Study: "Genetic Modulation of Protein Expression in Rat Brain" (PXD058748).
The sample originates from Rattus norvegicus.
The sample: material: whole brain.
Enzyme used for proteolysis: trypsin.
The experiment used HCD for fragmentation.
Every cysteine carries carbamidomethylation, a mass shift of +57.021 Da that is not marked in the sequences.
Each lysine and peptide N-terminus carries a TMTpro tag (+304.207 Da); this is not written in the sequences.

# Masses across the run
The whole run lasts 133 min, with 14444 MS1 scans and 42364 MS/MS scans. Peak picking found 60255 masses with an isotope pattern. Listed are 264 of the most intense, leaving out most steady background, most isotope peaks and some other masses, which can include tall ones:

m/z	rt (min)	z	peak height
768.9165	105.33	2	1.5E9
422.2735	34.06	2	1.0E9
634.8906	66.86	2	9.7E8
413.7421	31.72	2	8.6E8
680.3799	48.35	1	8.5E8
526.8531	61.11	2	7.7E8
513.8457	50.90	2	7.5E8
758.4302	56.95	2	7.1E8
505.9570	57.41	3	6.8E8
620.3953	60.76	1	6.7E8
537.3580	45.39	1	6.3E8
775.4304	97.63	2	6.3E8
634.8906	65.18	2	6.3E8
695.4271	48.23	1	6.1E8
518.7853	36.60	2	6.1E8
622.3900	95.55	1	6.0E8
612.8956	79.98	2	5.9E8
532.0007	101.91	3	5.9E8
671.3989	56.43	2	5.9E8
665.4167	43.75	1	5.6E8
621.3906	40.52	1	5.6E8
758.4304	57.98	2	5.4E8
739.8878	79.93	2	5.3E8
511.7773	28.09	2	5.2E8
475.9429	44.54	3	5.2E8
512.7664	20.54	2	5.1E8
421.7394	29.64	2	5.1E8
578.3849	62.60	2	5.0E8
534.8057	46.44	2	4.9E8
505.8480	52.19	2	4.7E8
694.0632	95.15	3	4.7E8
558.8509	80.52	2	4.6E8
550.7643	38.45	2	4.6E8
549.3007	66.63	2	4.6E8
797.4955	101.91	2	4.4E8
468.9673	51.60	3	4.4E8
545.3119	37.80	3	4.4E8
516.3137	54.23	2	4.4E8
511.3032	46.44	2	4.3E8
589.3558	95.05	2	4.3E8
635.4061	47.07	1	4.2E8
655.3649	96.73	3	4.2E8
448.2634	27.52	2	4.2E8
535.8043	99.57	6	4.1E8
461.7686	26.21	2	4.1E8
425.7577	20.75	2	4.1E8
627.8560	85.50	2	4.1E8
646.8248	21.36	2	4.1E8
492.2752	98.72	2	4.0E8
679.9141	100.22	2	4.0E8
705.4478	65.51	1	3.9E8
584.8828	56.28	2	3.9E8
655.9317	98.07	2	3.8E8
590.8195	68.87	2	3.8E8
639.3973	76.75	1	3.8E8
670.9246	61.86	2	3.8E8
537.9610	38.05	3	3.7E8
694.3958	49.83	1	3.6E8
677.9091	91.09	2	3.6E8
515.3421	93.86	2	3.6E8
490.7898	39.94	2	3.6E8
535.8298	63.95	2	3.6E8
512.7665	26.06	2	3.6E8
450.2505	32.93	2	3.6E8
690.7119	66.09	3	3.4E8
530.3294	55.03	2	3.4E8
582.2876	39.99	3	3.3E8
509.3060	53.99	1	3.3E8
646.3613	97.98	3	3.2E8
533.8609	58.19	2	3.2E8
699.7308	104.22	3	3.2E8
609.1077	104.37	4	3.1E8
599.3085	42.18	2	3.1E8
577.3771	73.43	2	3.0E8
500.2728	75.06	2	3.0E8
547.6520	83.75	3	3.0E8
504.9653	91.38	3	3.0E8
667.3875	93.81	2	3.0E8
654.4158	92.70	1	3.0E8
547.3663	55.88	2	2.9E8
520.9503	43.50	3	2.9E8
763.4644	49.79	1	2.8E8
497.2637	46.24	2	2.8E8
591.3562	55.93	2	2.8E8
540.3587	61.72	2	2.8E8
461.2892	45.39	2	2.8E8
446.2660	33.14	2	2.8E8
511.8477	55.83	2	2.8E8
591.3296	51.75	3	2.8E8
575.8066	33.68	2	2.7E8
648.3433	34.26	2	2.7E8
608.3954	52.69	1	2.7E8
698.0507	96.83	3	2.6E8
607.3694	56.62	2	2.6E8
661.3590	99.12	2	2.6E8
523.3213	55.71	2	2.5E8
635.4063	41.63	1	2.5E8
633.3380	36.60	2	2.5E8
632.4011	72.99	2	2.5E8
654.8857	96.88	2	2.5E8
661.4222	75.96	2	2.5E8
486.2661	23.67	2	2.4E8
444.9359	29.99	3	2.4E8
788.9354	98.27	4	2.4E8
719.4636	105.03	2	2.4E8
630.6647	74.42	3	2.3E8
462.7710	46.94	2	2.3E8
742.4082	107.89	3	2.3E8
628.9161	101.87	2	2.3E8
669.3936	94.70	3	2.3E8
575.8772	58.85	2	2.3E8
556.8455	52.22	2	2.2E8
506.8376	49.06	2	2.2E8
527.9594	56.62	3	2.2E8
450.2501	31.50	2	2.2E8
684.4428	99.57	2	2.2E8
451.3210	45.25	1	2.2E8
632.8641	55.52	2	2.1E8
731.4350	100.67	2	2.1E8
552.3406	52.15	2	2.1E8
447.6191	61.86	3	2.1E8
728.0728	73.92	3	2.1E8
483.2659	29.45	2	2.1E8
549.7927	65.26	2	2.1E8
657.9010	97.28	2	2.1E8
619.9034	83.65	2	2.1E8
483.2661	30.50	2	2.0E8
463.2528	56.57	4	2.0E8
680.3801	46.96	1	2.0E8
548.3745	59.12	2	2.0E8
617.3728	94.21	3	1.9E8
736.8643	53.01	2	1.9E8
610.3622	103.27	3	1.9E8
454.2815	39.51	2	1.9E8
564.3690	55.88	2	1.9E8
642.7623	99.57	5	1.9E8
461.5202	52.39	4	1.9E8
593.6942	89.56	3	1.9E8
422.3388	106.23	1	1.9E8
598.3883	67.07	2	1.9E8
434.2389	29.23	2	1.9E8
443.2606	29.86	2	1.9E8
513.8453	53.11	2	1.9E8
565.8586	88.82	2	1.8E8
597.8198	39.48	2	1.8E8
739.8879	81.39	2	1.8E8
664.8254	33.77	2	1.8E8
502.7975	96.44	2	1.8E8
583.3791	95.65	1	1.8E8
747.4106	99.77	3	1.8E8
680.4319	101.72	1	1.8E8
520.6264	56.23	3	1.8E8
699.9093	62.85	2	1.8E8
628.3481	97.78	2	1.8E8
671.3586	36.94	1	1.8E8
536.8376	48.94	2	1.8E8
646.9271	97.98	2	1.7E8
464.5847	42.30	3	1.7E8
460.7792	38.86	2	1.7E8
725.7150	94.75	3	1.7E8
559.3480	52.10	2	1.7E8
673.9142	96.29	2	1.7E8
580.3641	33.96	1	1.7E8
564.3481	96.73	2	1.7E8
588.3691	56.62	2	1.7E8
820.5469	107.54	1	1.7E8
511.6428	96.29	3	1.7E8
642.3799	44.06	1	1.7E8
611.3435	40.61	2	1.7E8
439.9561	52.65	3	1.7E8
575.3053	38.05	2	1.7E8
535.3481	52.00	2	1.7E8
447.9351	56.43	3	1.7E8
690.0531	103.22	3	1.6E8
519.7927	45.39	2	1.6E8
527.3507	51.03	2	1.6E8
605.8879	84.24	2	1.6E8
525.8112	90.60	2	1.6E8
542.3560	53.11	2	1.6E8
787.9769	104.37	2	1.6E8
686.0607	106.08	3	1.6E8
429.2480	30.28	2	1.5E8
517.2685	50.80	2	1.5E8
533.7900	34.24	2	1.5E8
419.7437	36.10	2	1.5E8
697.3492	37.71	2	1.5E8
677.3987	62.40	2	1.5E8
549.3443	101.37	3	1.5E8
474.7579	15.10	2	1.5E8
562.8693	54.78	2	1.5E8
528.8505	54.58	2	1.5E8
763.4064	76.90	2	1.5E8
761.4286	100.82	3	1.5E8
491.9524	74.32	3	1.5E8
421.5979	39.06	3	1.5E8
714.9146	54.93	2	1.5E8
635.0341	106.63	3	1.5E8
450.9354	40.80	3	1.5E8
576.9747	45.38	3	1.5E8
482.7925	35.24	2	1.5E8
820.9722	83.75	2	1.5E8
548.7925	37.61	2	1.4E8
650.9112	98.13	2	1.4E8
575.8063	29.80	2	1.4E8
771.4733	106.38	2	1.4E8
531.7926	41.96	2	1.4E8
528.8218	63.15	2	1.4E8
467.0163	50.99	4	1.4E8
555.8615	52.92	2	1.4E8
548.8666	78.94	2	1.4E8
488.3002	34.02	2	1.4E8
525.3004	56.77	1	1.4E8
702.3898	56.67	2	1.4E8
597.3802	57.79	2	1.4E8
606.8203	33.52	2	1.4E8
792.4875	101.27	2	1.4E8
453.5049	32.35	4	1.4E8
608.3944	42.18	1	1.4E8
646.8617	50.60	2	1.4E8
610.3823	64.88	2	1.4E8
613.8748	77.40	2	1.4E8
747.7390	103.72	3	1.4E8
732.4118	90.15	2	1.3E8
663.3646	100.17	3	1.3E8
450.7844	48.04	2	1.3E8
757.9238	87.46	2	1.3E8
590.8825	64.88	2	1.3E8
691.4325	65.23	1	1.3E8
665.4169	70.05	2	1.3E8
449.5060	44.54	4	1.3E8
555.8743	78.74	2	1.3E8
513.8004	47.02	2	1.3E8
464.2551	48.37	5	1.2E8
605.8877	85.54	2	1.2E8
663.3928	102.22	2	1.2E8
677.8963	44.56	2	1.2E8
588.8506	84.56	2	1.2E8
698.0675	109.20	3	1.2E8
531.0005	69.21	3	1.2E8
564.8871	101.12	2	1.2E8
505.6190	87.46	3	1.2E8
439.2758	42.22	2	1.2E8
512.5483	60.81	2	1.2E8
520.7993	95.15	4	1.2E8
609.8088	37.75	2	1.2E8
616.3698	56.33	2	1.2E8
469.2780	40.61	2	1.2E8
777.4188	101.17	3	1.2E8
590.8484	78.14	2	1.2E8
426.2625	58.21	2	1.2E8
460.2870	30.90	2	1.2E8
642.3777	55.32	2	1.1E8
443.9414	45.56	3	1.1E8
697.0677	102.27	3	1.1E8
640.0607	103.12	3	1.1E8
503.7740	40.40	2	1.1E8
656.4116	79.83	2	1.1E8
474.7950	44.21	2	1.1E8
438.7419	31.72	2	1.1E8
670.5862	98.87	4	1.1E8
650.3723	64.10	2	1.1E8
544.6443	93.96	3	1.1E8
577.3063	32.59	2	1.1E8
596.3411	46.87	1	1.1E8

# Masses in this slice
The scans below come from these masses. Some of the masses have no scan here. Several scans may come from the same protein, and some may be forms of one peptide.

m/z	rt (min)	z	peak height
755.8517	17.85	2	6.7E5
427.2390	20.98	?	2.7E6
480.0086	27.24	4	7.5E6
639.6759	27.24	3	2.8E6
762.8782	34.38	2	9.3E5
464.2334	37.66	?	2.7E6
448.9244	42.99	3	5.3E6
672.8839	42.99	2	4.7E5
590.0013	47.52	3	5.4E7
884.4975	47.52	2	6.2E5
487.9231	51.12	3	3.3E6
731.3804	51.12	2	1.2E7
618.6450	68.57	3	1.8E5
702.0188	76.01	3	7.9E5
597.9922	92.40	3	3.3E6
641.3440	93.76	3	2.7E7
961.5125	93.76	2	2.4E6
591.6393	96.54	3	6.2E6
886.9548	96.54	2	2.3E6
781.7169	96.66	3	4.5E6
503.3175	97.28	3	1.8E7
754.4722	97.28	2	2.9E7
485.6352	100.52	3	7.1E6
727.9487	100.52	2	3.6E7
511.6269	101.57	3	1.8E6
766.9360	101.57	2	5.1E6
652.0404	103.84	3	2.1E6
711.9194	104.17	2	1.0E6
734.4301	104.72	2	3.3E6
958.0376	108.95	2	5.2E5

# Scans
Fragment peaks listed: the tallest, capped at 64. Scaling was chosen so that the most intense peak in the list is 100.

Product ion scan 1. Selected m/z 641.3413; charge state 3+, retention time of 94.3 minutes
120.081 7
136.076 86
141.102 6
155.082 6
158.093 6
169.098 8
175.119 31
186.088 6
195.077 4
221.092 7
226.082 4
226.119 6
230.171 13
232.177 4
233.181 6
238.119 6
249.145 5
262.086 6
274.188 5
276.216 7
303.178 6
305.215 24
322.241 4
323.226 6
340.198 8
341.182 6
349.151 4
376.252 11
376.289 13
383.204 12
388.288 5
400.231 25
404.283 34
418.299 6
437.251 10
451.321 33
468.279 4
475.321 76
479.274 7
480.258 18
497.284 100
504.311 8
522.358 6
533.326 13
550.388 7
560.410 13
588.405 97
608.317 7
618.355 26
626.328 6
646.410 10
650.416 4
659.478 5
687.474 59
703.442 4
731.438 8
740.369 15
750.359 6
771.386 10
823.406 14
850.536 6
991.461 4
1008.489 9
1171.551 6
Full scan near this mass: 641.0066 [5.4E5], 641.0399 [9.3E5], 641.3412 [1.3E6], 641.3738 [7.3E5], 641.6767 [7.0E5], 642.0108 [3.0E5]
Candidate peptides:
- VALVYGQM(ox)NEPPGAR	99%
Protein: ATP synthase F(1) complex catalytic subunit beta, mitochondrial (Atp5f1b, P10719)
Peak annotations: y1 at 175.119, y3 at 303.178, y4 at 400.231, y5 at 497.284, y5^2 at 249.145, y6 at 626.328, y7 at 740.369, b1 at 404.283, b2 at 475.321, b3 at 588.405, b4 at 687.474, b5 at 850.536, y1-NH3 at 158.093, y4-NH3 at 383.204, y5-NH3 at 480.258, y6-H2O at 608.317, y8-CH4SO at 823.406, y10-CH4SO at 1008.489, y11-CH4SO at 1171.551, a1 at 376.289, a3 at 560.410, a4 at 659.478, int PG at 155.082, int GQ at 186.088, int YG at 221.092, int PGA at 226.119, int M(ox)N at 262.086, int YGQ at 349.151, immonium Y at 136.076, tag ion at 305.215

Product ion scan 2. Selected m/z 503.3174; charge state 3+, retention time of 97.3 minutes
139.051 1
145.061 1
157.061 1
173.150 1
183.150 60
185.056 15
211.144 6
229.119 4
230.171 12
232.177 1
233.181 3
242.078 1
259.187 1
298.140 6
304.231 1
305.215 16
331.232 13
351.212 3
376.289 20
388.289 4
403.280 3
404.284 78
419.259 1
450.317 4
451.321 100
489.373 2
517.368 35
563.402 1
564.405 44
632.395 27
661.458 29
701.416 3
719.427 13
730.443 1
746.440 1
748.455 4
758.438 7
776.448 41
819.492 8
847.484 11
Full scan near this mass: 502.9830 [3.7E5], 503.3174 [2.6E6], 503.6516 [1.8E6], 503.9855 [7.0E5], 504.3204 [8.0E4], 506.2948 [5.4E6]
Candidate peptides:
- VLDSGAPIK	99%
Protein: ATP synthase F(1) complex catalytic subunit beta, mitochondrial (Atp5f1b, P10719)
Peak annotations: y1 at 451.321, y2 at 564.405, y3 at 661.458, y3^2 at 331.232, b1 at 404.284, b2 at 517.368, b3 at 632.395, b4 at 719.427, b5 at 776.448, b6 at 847.484, b4-H2O at 701.416, b5-H2O at 758.438, a1 at 376.289, a2 at 489.373, a5 at 748.455, a6 at 819.492, int SG at 145.061, int PI-CO at 183.150, int PI at 211.144, int LD at 229.119, tag ion at 305.215

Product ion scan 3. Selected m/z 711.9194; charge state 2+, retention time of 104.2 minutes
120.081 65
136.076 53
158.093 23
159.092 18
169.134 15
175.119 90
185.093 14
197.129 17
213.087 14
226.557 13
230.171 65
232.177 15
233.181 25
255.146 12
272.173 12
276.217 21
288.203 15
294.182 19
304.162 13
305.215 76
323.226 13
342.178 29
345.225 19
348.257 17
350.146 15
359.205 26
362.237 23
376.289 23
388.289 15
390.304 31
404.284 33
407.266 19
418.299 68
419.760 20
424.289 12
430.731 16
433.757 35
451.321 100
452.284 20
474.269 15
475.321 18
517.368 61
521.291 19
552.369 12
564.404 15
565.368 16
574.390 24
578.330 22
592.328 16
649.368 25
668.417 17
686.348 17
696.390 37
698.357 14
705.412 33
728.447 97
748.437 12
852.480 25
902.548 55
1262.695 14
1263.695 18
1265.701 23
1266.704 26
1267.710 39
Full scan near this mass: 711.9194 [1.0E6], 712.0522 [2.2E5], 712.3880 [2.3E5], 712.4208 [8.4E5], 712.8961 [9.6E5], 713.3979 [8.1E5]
Candidate peptides:
- TDALFVLPSR	90%
- TDALFVLSPR	5%
The order of two neighbouring residues is in doubt.
Protein: RB binding protein 6, ubiquitin ligase (Rbbp6, A0ABK0LEQ4)
Peak annotations under the best match: y1 at 175.119, y3 at 359.205, y8 at 902.548, b2 at 521.291, b3 at 592.328, b4 at 705.412, b5 at 852.480, y1-NH3 at 158.093, y3-NH3 at 342.178, immonium F at 120.081, tag ion at 305.215

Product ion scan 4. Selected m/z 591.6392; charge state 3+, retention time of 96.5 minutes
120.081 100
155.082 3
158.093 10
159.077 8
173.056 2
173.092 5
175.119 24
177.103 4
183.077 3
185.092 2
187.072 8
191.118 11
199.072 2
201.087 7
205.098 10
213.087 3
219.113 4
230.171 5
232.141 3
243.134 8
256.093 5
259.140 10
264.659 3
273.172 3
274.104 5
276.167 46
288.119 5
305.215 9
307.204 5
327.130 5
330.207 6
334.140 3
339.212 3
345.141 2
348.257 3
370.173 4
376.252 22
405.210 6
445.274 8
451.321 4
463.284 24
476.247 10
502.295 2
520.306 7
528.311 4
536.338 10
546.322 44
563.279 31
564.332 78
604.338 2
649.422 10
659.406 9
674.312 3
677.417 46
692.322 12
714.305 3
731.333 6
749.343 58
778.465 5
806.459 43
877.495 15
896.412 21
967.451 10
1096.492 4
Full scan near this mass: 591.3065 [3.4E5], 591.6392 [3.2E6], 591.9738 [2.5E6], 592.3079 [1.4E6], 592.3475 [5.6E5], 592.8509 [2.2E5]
Candidate peptides:
- ASTLEAFGESAETR	99%
Protein: Tubulin-specific chaperone D (Tbcd, A0A8I5ZJB6)
Peak annotations: y1 at 175.119, y2 at 276.167, y3 at 405.210, y4 at 476.247, y5 at 563.279, y6 at 692.322, y7 at 749.343, y8 at 896.412, y9 at 967.451, y10 at 1096.492, b1 at 376.252, b2 at 463.284, b3 at 564.332, b4 at 677.417, b5 at 806.459, b6 at 877.495, y1-NH3 at 158.093, y2-NH3 at 259.140, y6-H2O at 674.312, y7-H2O at 731.333, b2-H2O at 445.274, b3-H2O at 546.322, b4-H2O at 659.406, a1 at 348.257, a3 at 536.338, a4 at 649.422, a5 at 778.465, int SA at 159.077, int EA-CO at 173.092, int FG-CO at 177.103, int EA-H2O at 183.077, int GE at 187.072, int AF-CO at 191.118, int EA at 201.087, int FG at 205.098, int AF at 219.113, int LE at 243.134, int GES-H2O at 256.093, int GES at 274.104, int ESA at 288.119, int FGE at 334.140, int GESA at 345.141, immonium F at 120.081, tag ion at 305.215

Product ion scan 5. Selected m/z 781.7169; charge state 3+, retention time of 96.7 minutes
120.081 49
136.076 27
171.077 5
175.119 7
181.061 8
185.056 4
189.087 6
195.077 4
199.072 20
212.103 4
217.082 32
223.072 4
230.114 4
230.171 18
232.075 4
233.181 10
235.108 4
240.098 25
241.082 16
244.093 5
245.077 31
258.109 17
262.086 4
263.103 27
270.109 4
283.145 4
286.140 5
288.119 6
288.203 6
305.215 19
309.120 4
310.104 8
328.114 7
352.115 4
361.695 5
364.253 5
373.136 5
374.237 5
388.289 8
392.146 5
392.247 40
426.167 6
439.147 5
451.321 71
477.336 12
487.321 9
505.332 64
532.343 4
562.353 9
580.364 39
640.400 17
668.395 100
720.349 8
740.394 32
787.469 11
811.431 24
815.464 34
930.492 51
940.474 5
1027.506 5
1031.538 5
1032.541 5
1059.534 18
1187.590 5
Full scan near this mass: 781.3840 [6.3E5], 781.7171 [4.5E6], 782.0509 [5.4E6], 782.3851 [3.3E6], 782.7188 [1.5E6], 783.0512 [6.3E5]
Candidate peptides:
- SLYFDEQESEACEK	99%
Protein: Ubiquitin carboxyl-terminal hydrolase 4 (Usp4, B2GUZ1)
Peak annotations: y1 at 451.321, y2 at 580.364, y3 at 740.394, y4 at 811.431, y5 at 940.474, y6 at 1027.506, b1 at 392.247, b2 at 505.332, b3 at 668.395, b4 at 815.464, b5 at 930.492, b6 at 1059.534, b7 at 1187.590, y2-H2O at 562.353, y3-H2O^2 at 361.695, b2-H2O at 487.321, a1 at 364.253, a2 at 477.336, a3 at 640.400, a4 at 787.469, a6 at 1031.538, int ES-CO at 189.087, int ES-H2O at 199.072, int ES at 217.082, int EQ-CO at 230.114, int AC at 232.075, int FD-CO at 235.108, int EQ-H2O at 240.098, int DE at 245.077, int EQ at 258.109, int FD at 263.103, int SEA-H2O at 270.109, int SEA at 288.119, int DEQ at 373.136, int FDE at 392.146, int YFD at 426.167, immonium F at 120.081, immonium Y at 136.076, tag ion at 305.215, a6 isotope at 1032.541

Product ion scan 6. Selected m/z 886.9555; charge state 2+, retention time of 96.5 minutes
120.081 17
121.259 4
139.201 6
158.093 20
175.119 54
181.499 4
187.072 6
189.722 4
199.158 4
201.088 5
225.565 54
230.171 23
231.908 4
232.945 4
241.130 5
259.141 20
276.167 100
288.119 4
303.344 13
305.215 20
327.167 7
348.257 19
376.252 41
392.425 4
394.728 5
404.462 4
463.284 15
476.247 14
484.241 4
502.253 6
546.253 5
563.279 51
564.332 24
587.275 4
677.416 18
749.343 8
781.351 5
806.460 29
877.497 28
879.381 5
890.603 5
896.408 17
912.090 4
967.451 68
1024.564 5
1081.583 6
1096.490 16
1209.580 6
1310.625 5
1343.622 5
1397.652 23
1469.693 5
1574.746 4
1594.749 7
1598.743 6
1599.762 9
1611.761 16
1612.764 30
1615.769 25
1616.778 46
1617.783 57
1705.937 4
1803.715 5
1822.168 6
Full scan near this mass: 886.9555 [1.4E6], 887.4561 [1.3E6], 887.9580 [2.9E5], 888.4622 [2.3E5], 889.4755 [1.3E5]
Same neutral mass as scan 4, in a different charge state and at about the same time. The peaks in common include that scan's y1, y2, y4, y5, y7, y8, y9 and y10.
Candidate peptides:
- ASTLEAFGESAETR	99%
Protein: Tubulin-specific chaperone D (Tbcd, A0A8I5ZJB6)
Peak annotations: y1 at 175.119, y2 at 276.167, y4 at 476.247, y5 at 563.279, y7 at 749.343, y8 at 896.408, y9 at 967.451, y10 at 1096.490, y11 at 1209.580, y12 at 1310.625, y13 at 1397.652, b1 at 376.252, b2 at 463.284, b3 at 564.332, b4 at 677.416, b5 at 806.460, b6 at 877.497, b7 at 1024.564, b8 at 1081.583, y1-NH3 at 158.093, y2-NH3 at 259.141, y5-NH3 at 546.253, y8-NH3 at 879.381, a1 at 348.257, int GE at 187.072, int EA at 201.088, int ESA at 288.119, immonium F at 120.081, tag ion at 305.215

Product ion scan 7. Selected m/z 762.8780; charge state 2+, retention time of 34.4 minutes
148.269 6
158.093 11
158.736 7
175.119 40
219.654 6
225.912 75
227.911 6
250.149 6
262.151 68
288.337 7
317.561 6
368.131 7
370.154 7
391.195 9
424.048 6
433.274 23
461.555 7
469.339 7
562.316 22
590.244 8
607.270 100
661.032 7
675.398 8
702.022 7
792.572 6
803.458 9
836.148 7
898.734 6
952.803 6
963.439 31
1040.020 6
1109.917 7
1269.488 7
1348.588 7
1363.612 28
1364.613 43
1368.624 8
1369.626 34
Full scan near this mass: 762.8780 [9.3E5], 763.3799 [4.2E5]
Candidate peptides:
- QELQDSEESR	99%
Protein: Ciliary rootlet coiled-coil, rootletin family member 2 (Crocc2, A0A8I6ABS7)
Peak annotations: y1 at 175.119, y2 at 262.151, y3 at 391.195, y5 at 607.270, y8 at 963.439, b1 at 433.274, b2 at 562.316, b3 at 675.398, b4 at 803.458, y1-NH3 at 158.093, y5-NH3 at 590.244

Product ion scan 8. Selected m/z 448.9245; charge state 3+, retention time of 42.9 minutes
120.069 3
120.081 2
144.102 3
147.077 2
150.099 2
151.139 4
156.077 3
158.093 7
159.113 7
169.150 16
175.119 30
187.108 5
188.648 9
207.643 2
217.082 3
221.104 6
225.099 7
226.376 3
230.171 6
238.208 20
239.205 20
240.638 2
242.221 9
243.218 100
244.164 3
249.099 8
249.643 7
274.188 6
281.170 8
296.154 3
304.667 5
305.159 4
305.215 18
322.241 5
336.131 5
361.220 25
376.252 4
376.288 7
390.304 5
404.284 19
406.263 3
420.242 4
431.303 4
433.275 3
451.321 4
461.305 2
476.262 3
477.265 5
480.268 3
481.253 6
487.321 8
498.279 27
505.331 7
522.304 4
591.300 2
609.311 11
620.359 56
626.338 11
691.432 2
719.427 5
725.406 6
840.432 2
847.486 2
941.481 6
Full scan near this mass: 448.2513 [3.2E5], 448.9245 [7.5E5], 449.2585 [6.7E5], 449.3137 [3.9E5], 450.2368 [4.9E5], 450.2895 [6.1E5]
Candidate peptides:
- VTDVQHSVR	99%
Protein: Jouberin (Ahi1, Q6DTM3)
Peak annotations: y1 at 175.119, y2 at 274.188, y3 at 361.220, y4 at 498.279, y4^2 at 249.643, y5 at 626.338, y6 at 725.406, y7 at 840.432, y8 at 941.481, b1 at 404.284, b2 at 505.331, b3 at 620.359, b4 at 719.427, b5 at 847.486, y1-NH3 at 158.093, y4-H2O at 480.268, y4-NH3 at 481.253, y4-H2O^2 at 240.638, y5-NH3 at 609.311, y5-H2O^2 at 304.667, y5-NH3^2 at 305.159, b2-H2O at 487.321, a1 at 376.288, a4 at 691.432, int SV-CO at 159.113, int SV at 187.108, int TD at 217.082, int HS at 225.099, tag ion at 305.215

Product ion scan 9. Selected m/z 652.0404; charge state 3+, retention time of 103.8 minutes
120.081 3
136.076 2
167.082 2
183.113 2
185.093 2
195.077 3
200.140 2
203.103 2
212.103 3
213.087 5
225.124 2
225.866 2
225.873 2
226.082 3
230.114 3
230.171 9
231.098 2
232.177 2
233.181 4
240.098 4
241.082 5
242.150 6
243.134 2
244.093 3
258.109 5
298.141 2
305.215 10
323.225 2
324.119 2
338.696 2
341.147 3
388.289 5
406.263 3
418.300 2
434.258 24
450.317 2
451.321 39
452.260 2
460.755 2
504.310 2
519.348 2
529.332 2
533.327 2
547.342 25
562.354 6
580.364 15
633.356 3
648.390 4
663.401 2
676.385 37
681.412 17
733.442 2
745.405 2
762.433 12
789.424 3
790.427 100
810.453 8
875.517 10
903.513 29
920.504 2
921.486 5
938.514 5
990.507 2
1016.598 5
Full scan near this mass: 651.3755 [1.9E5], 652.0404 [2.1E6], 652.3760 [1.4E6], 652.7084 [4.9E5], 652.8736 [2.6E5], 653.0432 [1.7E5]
Candidate peptides:
- ELENIIQETEK	99%
Protein: Protein OS-9 (Os9, Q5RKH6)
Peak annotations: y1 at 451.321, y2 at 580.364, y3 at 681.412, y4 at 810.453, y5 at 938.514, b1 at 434.258, b2 at 547.342, b3 at 676.385, b4 at 790.427, b5 at 903.513, b6 at 1016.598, y2-H2O at 562.354, y3-H2O at 663.401, y5-H2O at 920.504, y5-NH3 at 921.486, y5-H2O^2 at 460.755, b2-H2O at 529.332, a1 at 406.263, a2 at 519.348, a3 at 648.390, a4 at 762.433, a5 at 875.517, int ET-CO at 203.103, int ET-H2O at 213.087, int LE-H2O at 225.124, int EN-H2O at 226.082, int QE-CO at 230.114, int ET at 231.098, int QE-H2O at 240.098, int IQ at 242.150, int LE at 243.134, int EN at 244.093, int QE at 258.109, tag ion at 305.215

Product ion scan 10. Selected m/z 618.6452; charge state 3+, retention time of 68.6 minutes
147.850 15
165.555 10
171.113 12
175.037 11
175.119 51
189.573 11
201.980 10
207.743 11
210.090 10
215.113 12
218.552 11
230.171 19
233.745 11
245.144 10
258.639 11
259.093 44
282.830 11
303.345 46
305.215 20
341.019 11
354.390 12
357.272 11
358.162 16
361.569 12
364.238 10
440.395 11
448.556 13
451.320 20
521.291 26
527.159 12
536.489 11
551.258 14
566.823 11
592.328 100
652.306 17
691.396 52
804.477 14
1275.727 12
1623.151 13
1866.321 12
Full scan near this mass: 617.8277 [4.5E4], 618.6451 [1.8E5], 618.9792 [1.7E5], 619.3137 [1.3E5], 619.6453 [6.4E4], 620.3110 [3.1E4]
Candidate peptides:
- TDAVINM(ox)HTFNDR	99%
Protein: Glutamate receptor ionotropic, kainate 3 (Grik3, P42264)
Peak annotations: y1 at 175.119, y4 at 551.258, y5 at 652.306, b2 at 521.291, b3 at 592.328, b4 at 691.396, b5 at 804.477, tag ion at 305.215

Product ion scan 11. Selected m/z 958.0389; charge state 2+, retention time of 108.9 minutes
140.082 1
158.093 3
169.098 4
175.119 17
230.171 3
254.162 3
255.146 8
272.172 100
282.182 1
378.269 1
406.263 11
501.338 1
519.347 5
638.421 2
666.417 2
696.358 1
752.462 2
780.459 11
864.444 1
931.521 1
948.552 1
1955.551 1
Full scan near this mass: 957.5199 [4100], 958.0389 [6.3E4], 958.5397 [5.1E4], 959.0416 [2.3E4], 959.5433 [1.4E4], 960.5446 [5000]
Candidate peptides:
- TLFNPAPAIADLDPR	99%
Protein: Ribokinase (Rbks, A6HA35)
Peak annotations: y1 at 175.119, y2 at 272.172, b1 at 406.263, b2 at 519.347, b3 at 666.417, b4 at 780.459, b6 at 948.552, y1-NH3 at 158.093, y2-H2O at 254.162, y2-NH3 at 255.146, b2-H2O at 501.338, b6-NH3 at 931.521, a1 at 378.269, a3 at 638.421, a4 at 752.462, int PA at 169.098, int PAI at 282.182

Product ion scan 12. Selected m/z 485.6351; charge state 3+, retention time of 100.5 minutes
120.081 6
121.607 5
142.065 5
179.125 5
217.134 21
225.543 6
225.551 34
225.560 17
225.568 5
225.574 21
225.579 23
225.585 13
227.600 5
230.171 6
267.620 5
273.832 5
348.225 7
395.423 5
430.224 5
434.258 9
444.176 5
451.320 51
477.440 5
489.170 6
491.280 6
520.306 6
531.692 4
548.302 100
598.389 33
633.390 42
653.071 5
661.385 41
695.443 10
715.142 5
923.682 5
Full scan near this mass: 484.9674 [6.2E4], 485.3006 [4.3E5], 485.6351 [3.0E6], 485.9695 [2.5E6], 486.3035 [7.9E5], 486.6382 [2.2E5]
Candidate peptides:
- EGGIVPFK	99%
Protein: Plasma membrane calcium-transporting ATPase 4 (Atp2b4, Q64542)
Peak annotations: y1 at 451.320, y2 at 598.389, y3 at 695.443, y3^2 at 348.225, b1 at 434.258, b2 at 491.280, b3 at 548.302, b4 at 661.385, a3 at 520.306, a4 at 633.390, immonium F at 120.081

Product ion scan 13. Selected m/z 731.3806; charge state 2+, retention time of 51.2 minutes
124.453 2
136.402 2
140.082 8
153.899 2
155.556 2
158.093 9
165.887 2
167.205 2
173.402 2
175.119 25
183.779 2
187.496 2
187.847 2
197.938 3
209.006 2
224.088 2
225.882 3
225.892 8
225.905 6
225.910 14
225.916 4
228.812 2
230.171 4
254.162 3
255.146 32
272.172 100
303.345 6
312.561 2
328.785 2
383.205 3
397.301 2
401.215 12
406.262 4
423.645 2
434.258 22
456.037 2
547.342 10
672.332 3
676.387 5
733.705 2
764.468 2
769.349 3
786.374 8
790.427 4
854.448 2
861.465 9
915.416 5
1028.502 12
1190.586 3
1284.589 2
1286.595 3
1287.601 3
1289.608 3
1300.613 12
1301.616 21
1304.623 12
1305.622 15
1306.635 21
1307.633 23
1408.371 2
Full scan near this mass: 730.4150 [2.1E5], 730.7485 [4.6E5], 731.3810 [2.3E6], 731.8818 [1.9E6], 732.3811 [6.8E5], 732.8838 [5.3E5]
Candidate peptides:
- EIENAAEEPR	99%
Protein: Ubiquitin carboxyl-terminal hydrolase 47 (Usp47, F1MAA1)
Peak annotations: y1 at 175.119, y2 at 272.172, y3 at 401.215, y6 at 672.332, y7 at 786.374, y8 at 915.416, y9 at 1028.502, b1 at 434.258, b2 at 547.342, b3 at 676.387, b4 at 790.427, b5 at 861.465, b8 at 1190.586, y1-NH3 at 158.093, y2-H2O at 254.162, y2-NH3 at 255.146, y3-H2O at 383.205, y7-NH3 at 769.349, a1 at 406.262

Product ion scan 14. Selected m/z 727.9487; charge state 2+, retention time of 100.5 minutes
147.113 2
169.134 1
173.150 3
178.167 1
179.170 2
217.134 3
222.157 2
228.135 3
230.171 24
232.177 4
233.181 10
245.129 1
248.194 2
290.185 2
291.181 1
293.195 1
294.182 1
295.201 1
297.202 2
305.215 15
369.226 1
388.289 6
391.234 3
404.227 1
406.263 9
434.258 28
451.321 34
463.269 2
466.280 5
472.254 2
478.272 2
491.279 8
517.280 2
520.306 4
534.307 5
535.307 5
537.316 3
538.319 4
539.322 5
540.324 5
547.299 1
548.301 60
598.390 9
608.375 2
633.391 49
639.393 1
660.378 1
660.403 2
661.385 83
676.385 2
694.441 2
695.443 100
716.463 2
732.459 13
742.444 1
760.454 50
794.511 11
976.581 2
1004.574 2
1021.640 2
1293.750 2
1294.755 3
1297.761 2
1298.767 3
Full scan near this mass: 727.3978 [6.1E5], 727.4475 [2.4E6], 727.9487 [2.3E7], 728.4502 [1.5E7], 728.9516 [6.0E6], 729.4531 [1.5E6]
Same neutral mass as scan 12, at another charge and at about the same time. Recurring here: scan 12's b1, b2, b3, b4, y1, y2 and y3.
Candidate peptides:
- EGGIVPFK	99%
Protein: Plasma membrane calcium-transporting ATPase 4 (Atp2b4, Q64542)
Peak annotations: y1 at 451.321, y2 at 598.390, y3 at 695.443, y4 at 794.511, y7 at 1021.640, b1 at 434.258, b2 at 491.279, b3 at 548.301, b4 at 661.385, b5 at 760.454, b7 at 1004.574, b5-H2O at 742.444, a1 at 406.263, a3 at 520.306, a4 at 633.391, a5 at 732.459, a7 at 976.581, int PF-CO at 217.134, int GGI at 228.135, int PF at 245.129, tag ion at 305.215

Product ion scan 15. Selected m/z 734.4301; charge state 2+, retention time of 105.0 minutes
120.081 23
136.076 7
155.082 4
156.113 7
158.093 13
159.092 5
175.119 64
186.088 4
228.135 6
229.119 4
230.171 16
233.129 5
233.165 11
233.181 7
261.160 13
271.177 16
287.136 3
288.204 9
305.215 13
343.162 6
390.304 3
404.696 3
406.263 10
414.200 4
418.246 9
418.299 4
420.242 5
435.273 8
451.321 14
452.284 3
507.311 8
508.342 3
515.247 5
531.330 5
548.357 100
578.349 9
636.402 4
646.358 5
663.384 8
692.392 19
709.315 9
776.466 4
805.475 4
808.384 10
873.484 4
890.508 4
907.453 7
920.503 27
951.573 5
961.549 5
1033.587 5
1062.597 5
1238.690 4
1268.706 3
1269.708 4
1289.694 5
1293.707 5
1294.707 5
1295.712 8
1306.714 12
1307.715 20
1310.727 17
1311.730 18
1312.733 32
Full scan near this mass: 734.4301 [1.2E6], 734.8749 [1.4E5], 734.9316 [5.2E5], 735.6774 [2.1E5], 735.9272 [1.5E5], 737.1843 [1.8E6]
Candidate peptides:
- TTANLDLFLR	99%
Protein: Rap guanine nucleotide exchange factor 4 (Rapgef4, Q9Z1C7)
Peak annotations: y1 at 175.119, y2 at 288.204, y3 at 435.273, y4 at 548.357, y5 at 663.384, y6 at 776.466, y7 at 890.508, y8 at 961.549, y9 at 1062.597, b1 at 406.263, b2 at 507.311, b3 at 578.349, b4 at 692.392, b5 at 805.475, b6 at 920.503, b7 at 1033.587, y1-NH3 at 158.093, y2-NH3 at 271.177, y3-NH3 at 418.246, y4-NH3 at 531.330, y5-NH3 at 646.358, y7-NH3 at 873.484, int AN at 186.088, int NL at 228.135, int LD at 229.119, int LF-CO at 233.165, int LF at 261.160, int TAN at 287.136, int NLD at 343.162, int ANLD at 414.200, immonium F at 120.081, tag ion at 305.215

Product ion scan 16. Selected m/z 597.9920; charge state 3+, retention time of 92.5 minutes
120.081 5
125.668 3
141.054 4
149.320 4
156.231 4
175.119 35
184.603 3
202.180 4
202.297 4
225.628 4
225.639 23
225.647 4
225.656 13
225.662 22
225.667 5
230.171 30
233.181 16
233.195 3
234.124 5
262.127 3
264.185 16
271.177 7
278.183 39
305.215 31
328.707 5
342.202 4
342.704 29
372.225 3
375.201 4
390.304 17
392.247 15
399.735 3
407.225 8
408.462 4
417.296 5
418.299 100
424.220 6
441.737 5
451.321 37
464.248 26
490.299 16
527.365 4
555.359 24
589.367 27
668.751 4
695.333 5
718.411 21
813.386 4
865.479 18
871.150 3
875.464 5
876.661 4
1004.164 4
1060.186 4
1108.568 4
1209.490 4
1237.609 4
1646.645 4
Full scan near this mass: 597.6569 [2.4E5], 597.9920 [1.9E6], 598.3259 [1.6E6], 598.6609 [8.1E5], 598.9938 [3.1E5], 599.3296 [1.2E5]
Candidate peptides:
- LHEENFEVTTLR	99%
Protein: CCA tRNA nucleotidyltransferase 1, mitochondrial (Trnt1, Q4VBH2)
Peak annotations: y1 at 175.119, y4 at 490.299, y5 at 589.367, y6 at 718.411, y7 at 865.479, y9 at 1108.568, y10 at 1237.609, b1 at 418.299, b2 at 555.359, b2^2 at 278.183, b3^2 at 342.704, b4^2 at 407.225, b5^2 at 464.248, y2-NH3 at 271.177, y3-NH3 at 372.225, a1 at 390.304, a2 at 527.365, immonium F at 120.081, tag ion at 305.215

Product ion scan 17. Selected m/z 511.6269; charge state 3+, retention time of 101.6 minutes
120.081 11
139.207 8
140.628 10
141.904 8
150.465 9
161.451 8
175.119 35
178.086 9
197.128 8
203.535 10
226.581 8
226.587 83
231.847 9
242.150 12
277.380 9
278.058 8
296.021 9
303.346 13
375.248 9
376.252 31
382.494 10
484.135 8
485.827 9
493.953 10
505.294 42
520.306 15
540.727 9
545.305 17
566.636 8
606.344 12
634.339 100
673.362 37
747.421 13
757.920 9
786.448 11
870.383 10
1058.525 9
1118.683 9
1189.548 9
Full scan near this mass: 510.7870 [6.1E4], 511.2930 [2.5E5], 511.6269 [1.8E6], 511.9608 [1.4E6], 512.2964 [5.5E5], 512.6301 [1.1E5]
Candidate peptides:
- AEELIQEIQR	99%
Protein: Rab GTPase-binding effector protein 2 (Rabep2, Q62835)
Peak annotations: y1 at 175.119, y4 at 545.305, y5 at 673.362, y6 at 786.448, b1 at 376.252, b2 at 505.294, b3 at 634.339, b4 at 747.421, a3 at 606.344, int IQ at 242.150

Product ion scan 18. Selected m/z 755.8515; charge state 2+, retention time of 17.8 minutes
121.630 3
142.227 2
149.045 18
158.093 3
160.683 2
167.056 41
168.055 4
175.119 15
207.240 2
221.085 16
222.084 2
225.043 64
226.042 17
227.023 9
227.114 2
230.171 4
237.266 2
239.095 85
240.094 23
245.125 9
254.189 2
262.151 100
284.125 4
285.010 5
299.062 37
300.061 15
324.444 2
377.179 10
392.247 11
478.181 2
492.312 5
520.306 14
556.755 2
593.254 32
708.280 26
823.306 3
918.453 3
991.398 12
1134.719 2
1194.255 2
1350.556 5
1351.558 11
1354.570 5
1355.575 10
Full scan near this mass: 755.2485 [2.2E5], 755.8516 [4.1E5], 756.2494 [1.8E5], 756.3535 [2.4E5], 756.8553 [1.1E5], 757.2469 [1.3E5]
Candidate peptides:
- SQPADDSEDSR	99%
Protein: Jouberin (Ahi1, Q6DTM3)
Peak annotations: y1 at 175.119, y2 at 262.151, y3 at 377.179, y5 at 593.254, y6 at 708.280, y7 at 823.306, y9 at 991.398, b1 at 392.247, b2 at 520.306, b6 at 918.453, y1-NH3 at 158.093, y2-NH3 at 245.125, a2 at 492.312, int PAD at 284.125

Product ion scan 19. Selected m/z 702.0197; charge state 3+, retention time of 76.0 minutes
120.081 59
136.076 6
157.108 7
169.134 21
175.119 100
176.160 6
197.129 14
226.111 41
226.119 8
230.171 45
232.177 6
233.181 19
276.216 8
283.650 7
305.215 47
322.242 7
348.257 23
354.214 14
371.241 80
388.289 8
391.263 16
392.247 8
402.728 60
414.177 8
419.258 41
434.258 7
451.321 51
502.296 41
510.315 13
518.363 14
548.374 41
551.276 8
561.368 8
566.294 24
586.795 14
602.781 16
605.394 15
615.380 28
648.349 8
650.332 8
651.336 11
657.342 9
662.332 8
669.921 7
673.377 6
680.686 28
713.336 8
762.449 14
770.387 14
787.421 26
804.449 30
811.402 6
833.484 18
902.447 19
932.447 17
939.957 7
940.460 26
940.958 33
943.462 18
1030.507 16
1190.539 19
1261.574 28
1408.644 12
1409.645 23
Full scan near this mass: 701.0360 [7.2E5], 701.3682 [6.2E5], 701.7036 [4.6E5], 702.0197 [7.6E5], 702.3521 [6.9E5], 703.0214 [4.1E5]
Candidate peptides:
- NM(ox)IFACQDNYRPVR	90%
Protein: ADP-ribosyl cyclase/cyclic ADP-ribose hydrolase 1 (Cd38, Q64244)
Peak annotations: y1 at 175.119, y3 at 371.241, y6 at 804.449, y6^2 at 402.728, y11^2 at 713.336, b1 at 419.258, b2 at 566.294, y1-H2O at 157.108, y3-NH3 at 354.214, y4-NH3 at 510.315, y5-NH3 at 673.377, y6-NH3 at 787.421, y7-NH3 at 902.447, y8-NH3 at 1030.507, y9-NH3 at 1190.539, y10-NH3 at 1261.574, y11-NH3 at 1408.644, b2-CH4SO at 502.296, b3-CH4SO at 615.380, b4-CH4SO at 762.449, b5-CH4SO at 833.484, a1 at 391.263, prec-CH4SO^3 at 680.686, int PV-CO at 169.134, int PV at 197.129, immonium F at 120.081, immonium Y at 136.076, tag ion at 305.215

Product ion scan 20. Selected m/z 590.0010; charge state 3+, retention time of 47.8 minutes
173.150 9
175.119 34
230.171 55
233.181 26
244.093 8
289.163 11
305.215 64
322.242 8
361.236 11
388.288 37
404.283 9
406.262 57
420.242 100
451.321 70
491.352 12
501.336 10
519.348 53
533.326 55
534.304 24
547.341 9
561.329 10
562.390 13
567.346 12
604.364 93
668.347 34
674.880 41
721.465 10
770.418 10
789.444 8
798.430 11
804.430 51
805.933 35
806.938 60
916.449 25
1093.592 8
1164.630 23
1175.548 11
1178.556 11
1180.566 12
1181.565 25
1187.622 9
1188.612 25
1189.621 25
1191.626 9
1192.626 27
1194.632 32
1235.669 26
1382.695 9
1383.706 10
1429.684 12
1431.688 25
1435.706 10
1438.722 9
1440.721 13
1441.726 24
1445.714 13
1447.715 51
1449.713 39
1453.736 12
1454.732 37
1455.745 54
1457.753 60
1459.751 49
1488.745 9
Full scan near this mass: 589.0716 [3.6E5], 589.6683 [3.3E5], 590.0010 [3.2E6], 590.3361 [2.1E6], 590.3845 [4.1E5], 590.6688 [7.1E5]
Candidate peptides:
- DIAANEENRK	99%
Protein: SH3 domain-binding glutamic acid-rich-like protein 1 (Sh3bgrl, A0A8I6GHH3)
Peak annotations: y1 at 451.321, y3 at 721.465, y3^2 at 361.236, y6 at 1093.592, y7 at 1164.630, y8 at 1235.669, y9^2 at 674.880, b1 at 420.242, b2 at 533.326, b3 at 604.364, b5 at 789.444, tag ion at 305.215

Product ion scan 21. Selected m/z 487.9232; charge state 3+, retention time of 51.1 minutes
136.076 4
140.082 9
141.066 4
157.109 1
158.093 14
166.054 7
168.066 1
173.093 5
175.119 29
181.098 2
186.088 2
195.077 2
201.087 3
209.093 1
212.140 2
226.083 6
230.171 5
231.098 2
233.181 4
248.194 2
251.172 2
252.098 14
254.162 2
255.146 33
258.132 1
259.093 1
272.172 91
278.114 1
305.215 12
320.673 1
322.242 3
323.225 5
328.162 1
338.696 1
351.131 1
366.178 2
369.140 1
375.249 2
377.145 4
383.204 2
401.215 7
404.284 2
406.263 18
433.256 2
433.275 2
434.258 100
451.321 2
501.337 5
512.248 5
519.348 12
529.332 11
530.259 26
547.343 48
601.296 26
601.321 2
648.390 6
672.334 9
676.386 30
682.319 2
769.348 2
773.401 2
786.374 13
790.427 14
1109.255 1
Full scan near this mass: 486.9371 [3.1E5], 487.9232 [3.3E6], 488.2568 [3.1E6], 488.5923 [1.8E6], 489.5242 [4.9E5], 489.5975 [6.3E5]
Same neutral mass as scan 13, at another charge and at about the same time. Recurring here: scan 13's b2, b3, b4, y1, y2, y3, y6 and y7.
Candidate peptides:
- EIENAAEEPR	99%
Protein: Ubiquitin carboxyl-terminal hydrolase 47 (Usp47, F1MAA1)
Peak annotations: y1 at 175.119, y2 at 272.172, y3 at 401.215, y4 at 530.259, y5 at 601.296, y6 at 672.334, y7 at 786.374, b1 at 434.258, b2 at 547.343, b3 at 676.386, b4 at 790.427, y1-H2O at 157.109, y1-NH3 at 158.093, y2-H2O at 254.162, y2-NH3 at 255.146, y3-H2O at 383.204, y4-H2O at 512.248, y7-NH3 at 769.348, b2-H2O at 529.332, b4-NH3 at 773.401, a1 at 406.263, a2 at 519.348, a3 at 648.390, int AE-CO at 173.093, int NA at 186.088, int AE at 201.087, int EE-CO at 231.098, int EE at 259.093, tag ion at 305.215

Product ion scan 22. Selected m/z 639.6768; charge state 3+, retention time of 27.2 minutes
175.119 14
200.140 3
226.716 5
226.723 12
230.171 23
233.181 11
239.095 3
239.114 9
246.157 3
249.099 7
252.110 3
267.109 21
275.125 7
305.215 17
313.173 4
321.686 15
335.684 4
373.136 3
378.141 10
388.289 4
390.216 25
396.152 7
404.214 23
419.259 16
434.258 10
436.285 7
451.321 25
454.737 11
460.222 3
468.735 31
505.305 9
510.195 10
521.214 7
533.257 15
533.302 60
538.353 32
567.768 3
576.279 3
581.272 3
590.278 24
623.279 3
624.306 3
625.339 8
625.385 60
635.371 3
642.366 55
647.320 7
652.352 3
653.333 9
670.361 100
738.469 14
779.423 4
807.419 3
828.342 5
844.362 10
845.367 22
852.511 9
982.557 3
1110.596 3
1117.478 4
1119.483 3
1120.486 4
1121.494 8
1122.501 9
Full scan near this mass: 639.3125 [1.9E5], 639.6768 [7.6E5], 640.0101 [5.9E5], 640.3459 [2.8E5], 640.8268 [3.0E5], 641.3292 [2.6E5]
Candidate peptides:
- NNHHEENISSK	99%
Protein: Spectrin alpha chain, non-erythrocytic 1 (Sptan1, P16086)
Peak annotations: y1 at 451.321, y2 at 538.353, y3 at 625.385, y4 at 738.469, y5 at 852.511, y7 at 1110.596, b1 at 419.259, b2 at 533.302, b3 at 670.361, b3^2 at 335.684, b4 at 807.419, b4^2 at 404.214, b5^2 at 468.735, b6^2 at 533.257, b7^2 at 590.278, b3-H2O at 652.352, b3-NH3 at 653.333, b5-NH3^2 at 460.222, b7-H2O^2 at 581.272, a2 at 505.305, a3 at 642.366, a4 at 779.423, int HE-CO at 239.114, int HE-H2O at 249.099, int NH at 252.110, int HE at 267.109, int HH at 275.125, int EEN at 373.136, int HEE-H2O at 378.141, int HEE at 396.152, int HEEN at 510.195, tag ion at 305.215

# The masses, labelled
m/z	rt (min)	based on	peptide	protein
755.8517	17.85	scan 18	SQPADDSEDSR	Ahi1
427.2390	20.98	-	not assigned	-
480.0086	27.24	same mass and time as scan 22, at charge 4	NNHHEENISSK	Sptan1
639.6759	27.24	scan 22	NNHHEENISSK	Sptan1
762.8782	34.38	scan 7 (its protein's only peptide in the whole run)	QELQDSEESR	Crocc2 (rests on one peptide)
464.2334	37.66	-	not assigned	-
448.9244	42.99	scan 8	VTDVQHSVR	Ahi1
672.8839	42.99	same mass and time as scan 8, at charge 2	VTDVQHSVR	Ahi1
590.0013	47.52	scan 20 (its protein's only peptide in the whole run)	DIAANEENRK	Sh3bgrl (rests on one peptide)
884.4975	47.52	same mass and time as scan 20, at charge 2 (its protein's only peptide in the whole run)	DIAANEENRK	Sh3bgrl (rests on one peptide)
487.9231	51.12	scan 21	EIENAAEEPR	Usp47
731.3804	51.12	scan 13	EIENAAEEPR	Usp47
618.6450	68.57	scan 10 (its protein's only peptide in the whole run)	TDAVINM(ox)HTFNDR	Grik3 (rests on one peptide)
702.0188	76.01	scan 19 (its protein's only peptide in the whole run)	NM(ox)IFACQDNYRPVR	Cd38 (rests on one peptide)
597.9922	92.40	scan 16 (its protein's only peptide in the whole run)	LHEENFEVTTLR	Trnt1 (rests on one peptide)
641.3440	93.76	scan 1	VALVYGQM(ox)NEPPGAR	Atp5f1b
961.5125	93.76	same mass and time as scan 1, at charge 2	VALVYGQM(ox)NEPPGAR	Atp5f1b
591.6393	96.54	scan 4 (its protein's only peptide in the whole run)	ASTLEAFGESAETR	Tbcd (rests on one peptide)
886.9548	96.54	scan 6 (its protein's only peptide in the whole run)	ASTLEAFGESAETR	Tbcd (rests on one peptide)
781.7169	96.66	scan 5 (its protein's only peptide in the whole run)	SLYFDEQESEACEK	Usp4 (rests on one peptide)
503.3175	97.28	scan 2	VLDSGAPIK	Atp5f1b
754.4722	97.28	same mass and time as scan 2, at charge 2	VLDSGAPIK	Atp5f1b
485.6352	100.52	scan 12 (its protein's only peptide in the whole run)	EGGIVPFK	Atp2b4 (rests on one peptide)
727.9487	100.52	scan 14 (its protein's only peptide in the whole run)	EGGIVPFK	Atp2b4 (rests on one peptide)
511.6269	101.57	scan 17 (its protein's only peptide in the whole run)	AEELIQEIQR	Rabep2 (rests on one peptide)
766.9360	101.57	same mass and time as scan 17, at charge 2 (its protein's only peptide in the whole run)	AEELIQEIQR	Rabep2 (rests on one peptide)
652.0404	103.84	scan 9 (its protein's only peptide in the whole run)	ELENIIQETEK	Os9 (rests on one peptide)
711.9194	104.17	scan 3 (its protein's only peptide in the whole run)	TDALFVLPSR	Rbbp6 (rests on one peptide)
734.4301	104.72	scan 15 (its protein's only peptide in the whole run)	TTANLDLFLR	Rapgef4 (rests on one peptide)
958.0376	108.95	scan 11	TLFNPAPAIADLDPR	Rbks

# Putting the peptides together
- Scans 1 and 2: 2 peptides of ATP synthase F(1) complex catalytic subunit beta, mitochondrial (Atp5f1b, P10719). These scans cover residues 125-133 and 265-279 of its 529 residues.
- Scans 8 and 18: 2 peptides of Jouberin (Ahi1, Q6DTM3). These scans cover residues 20-30 and 628-636 of its 1047 residues.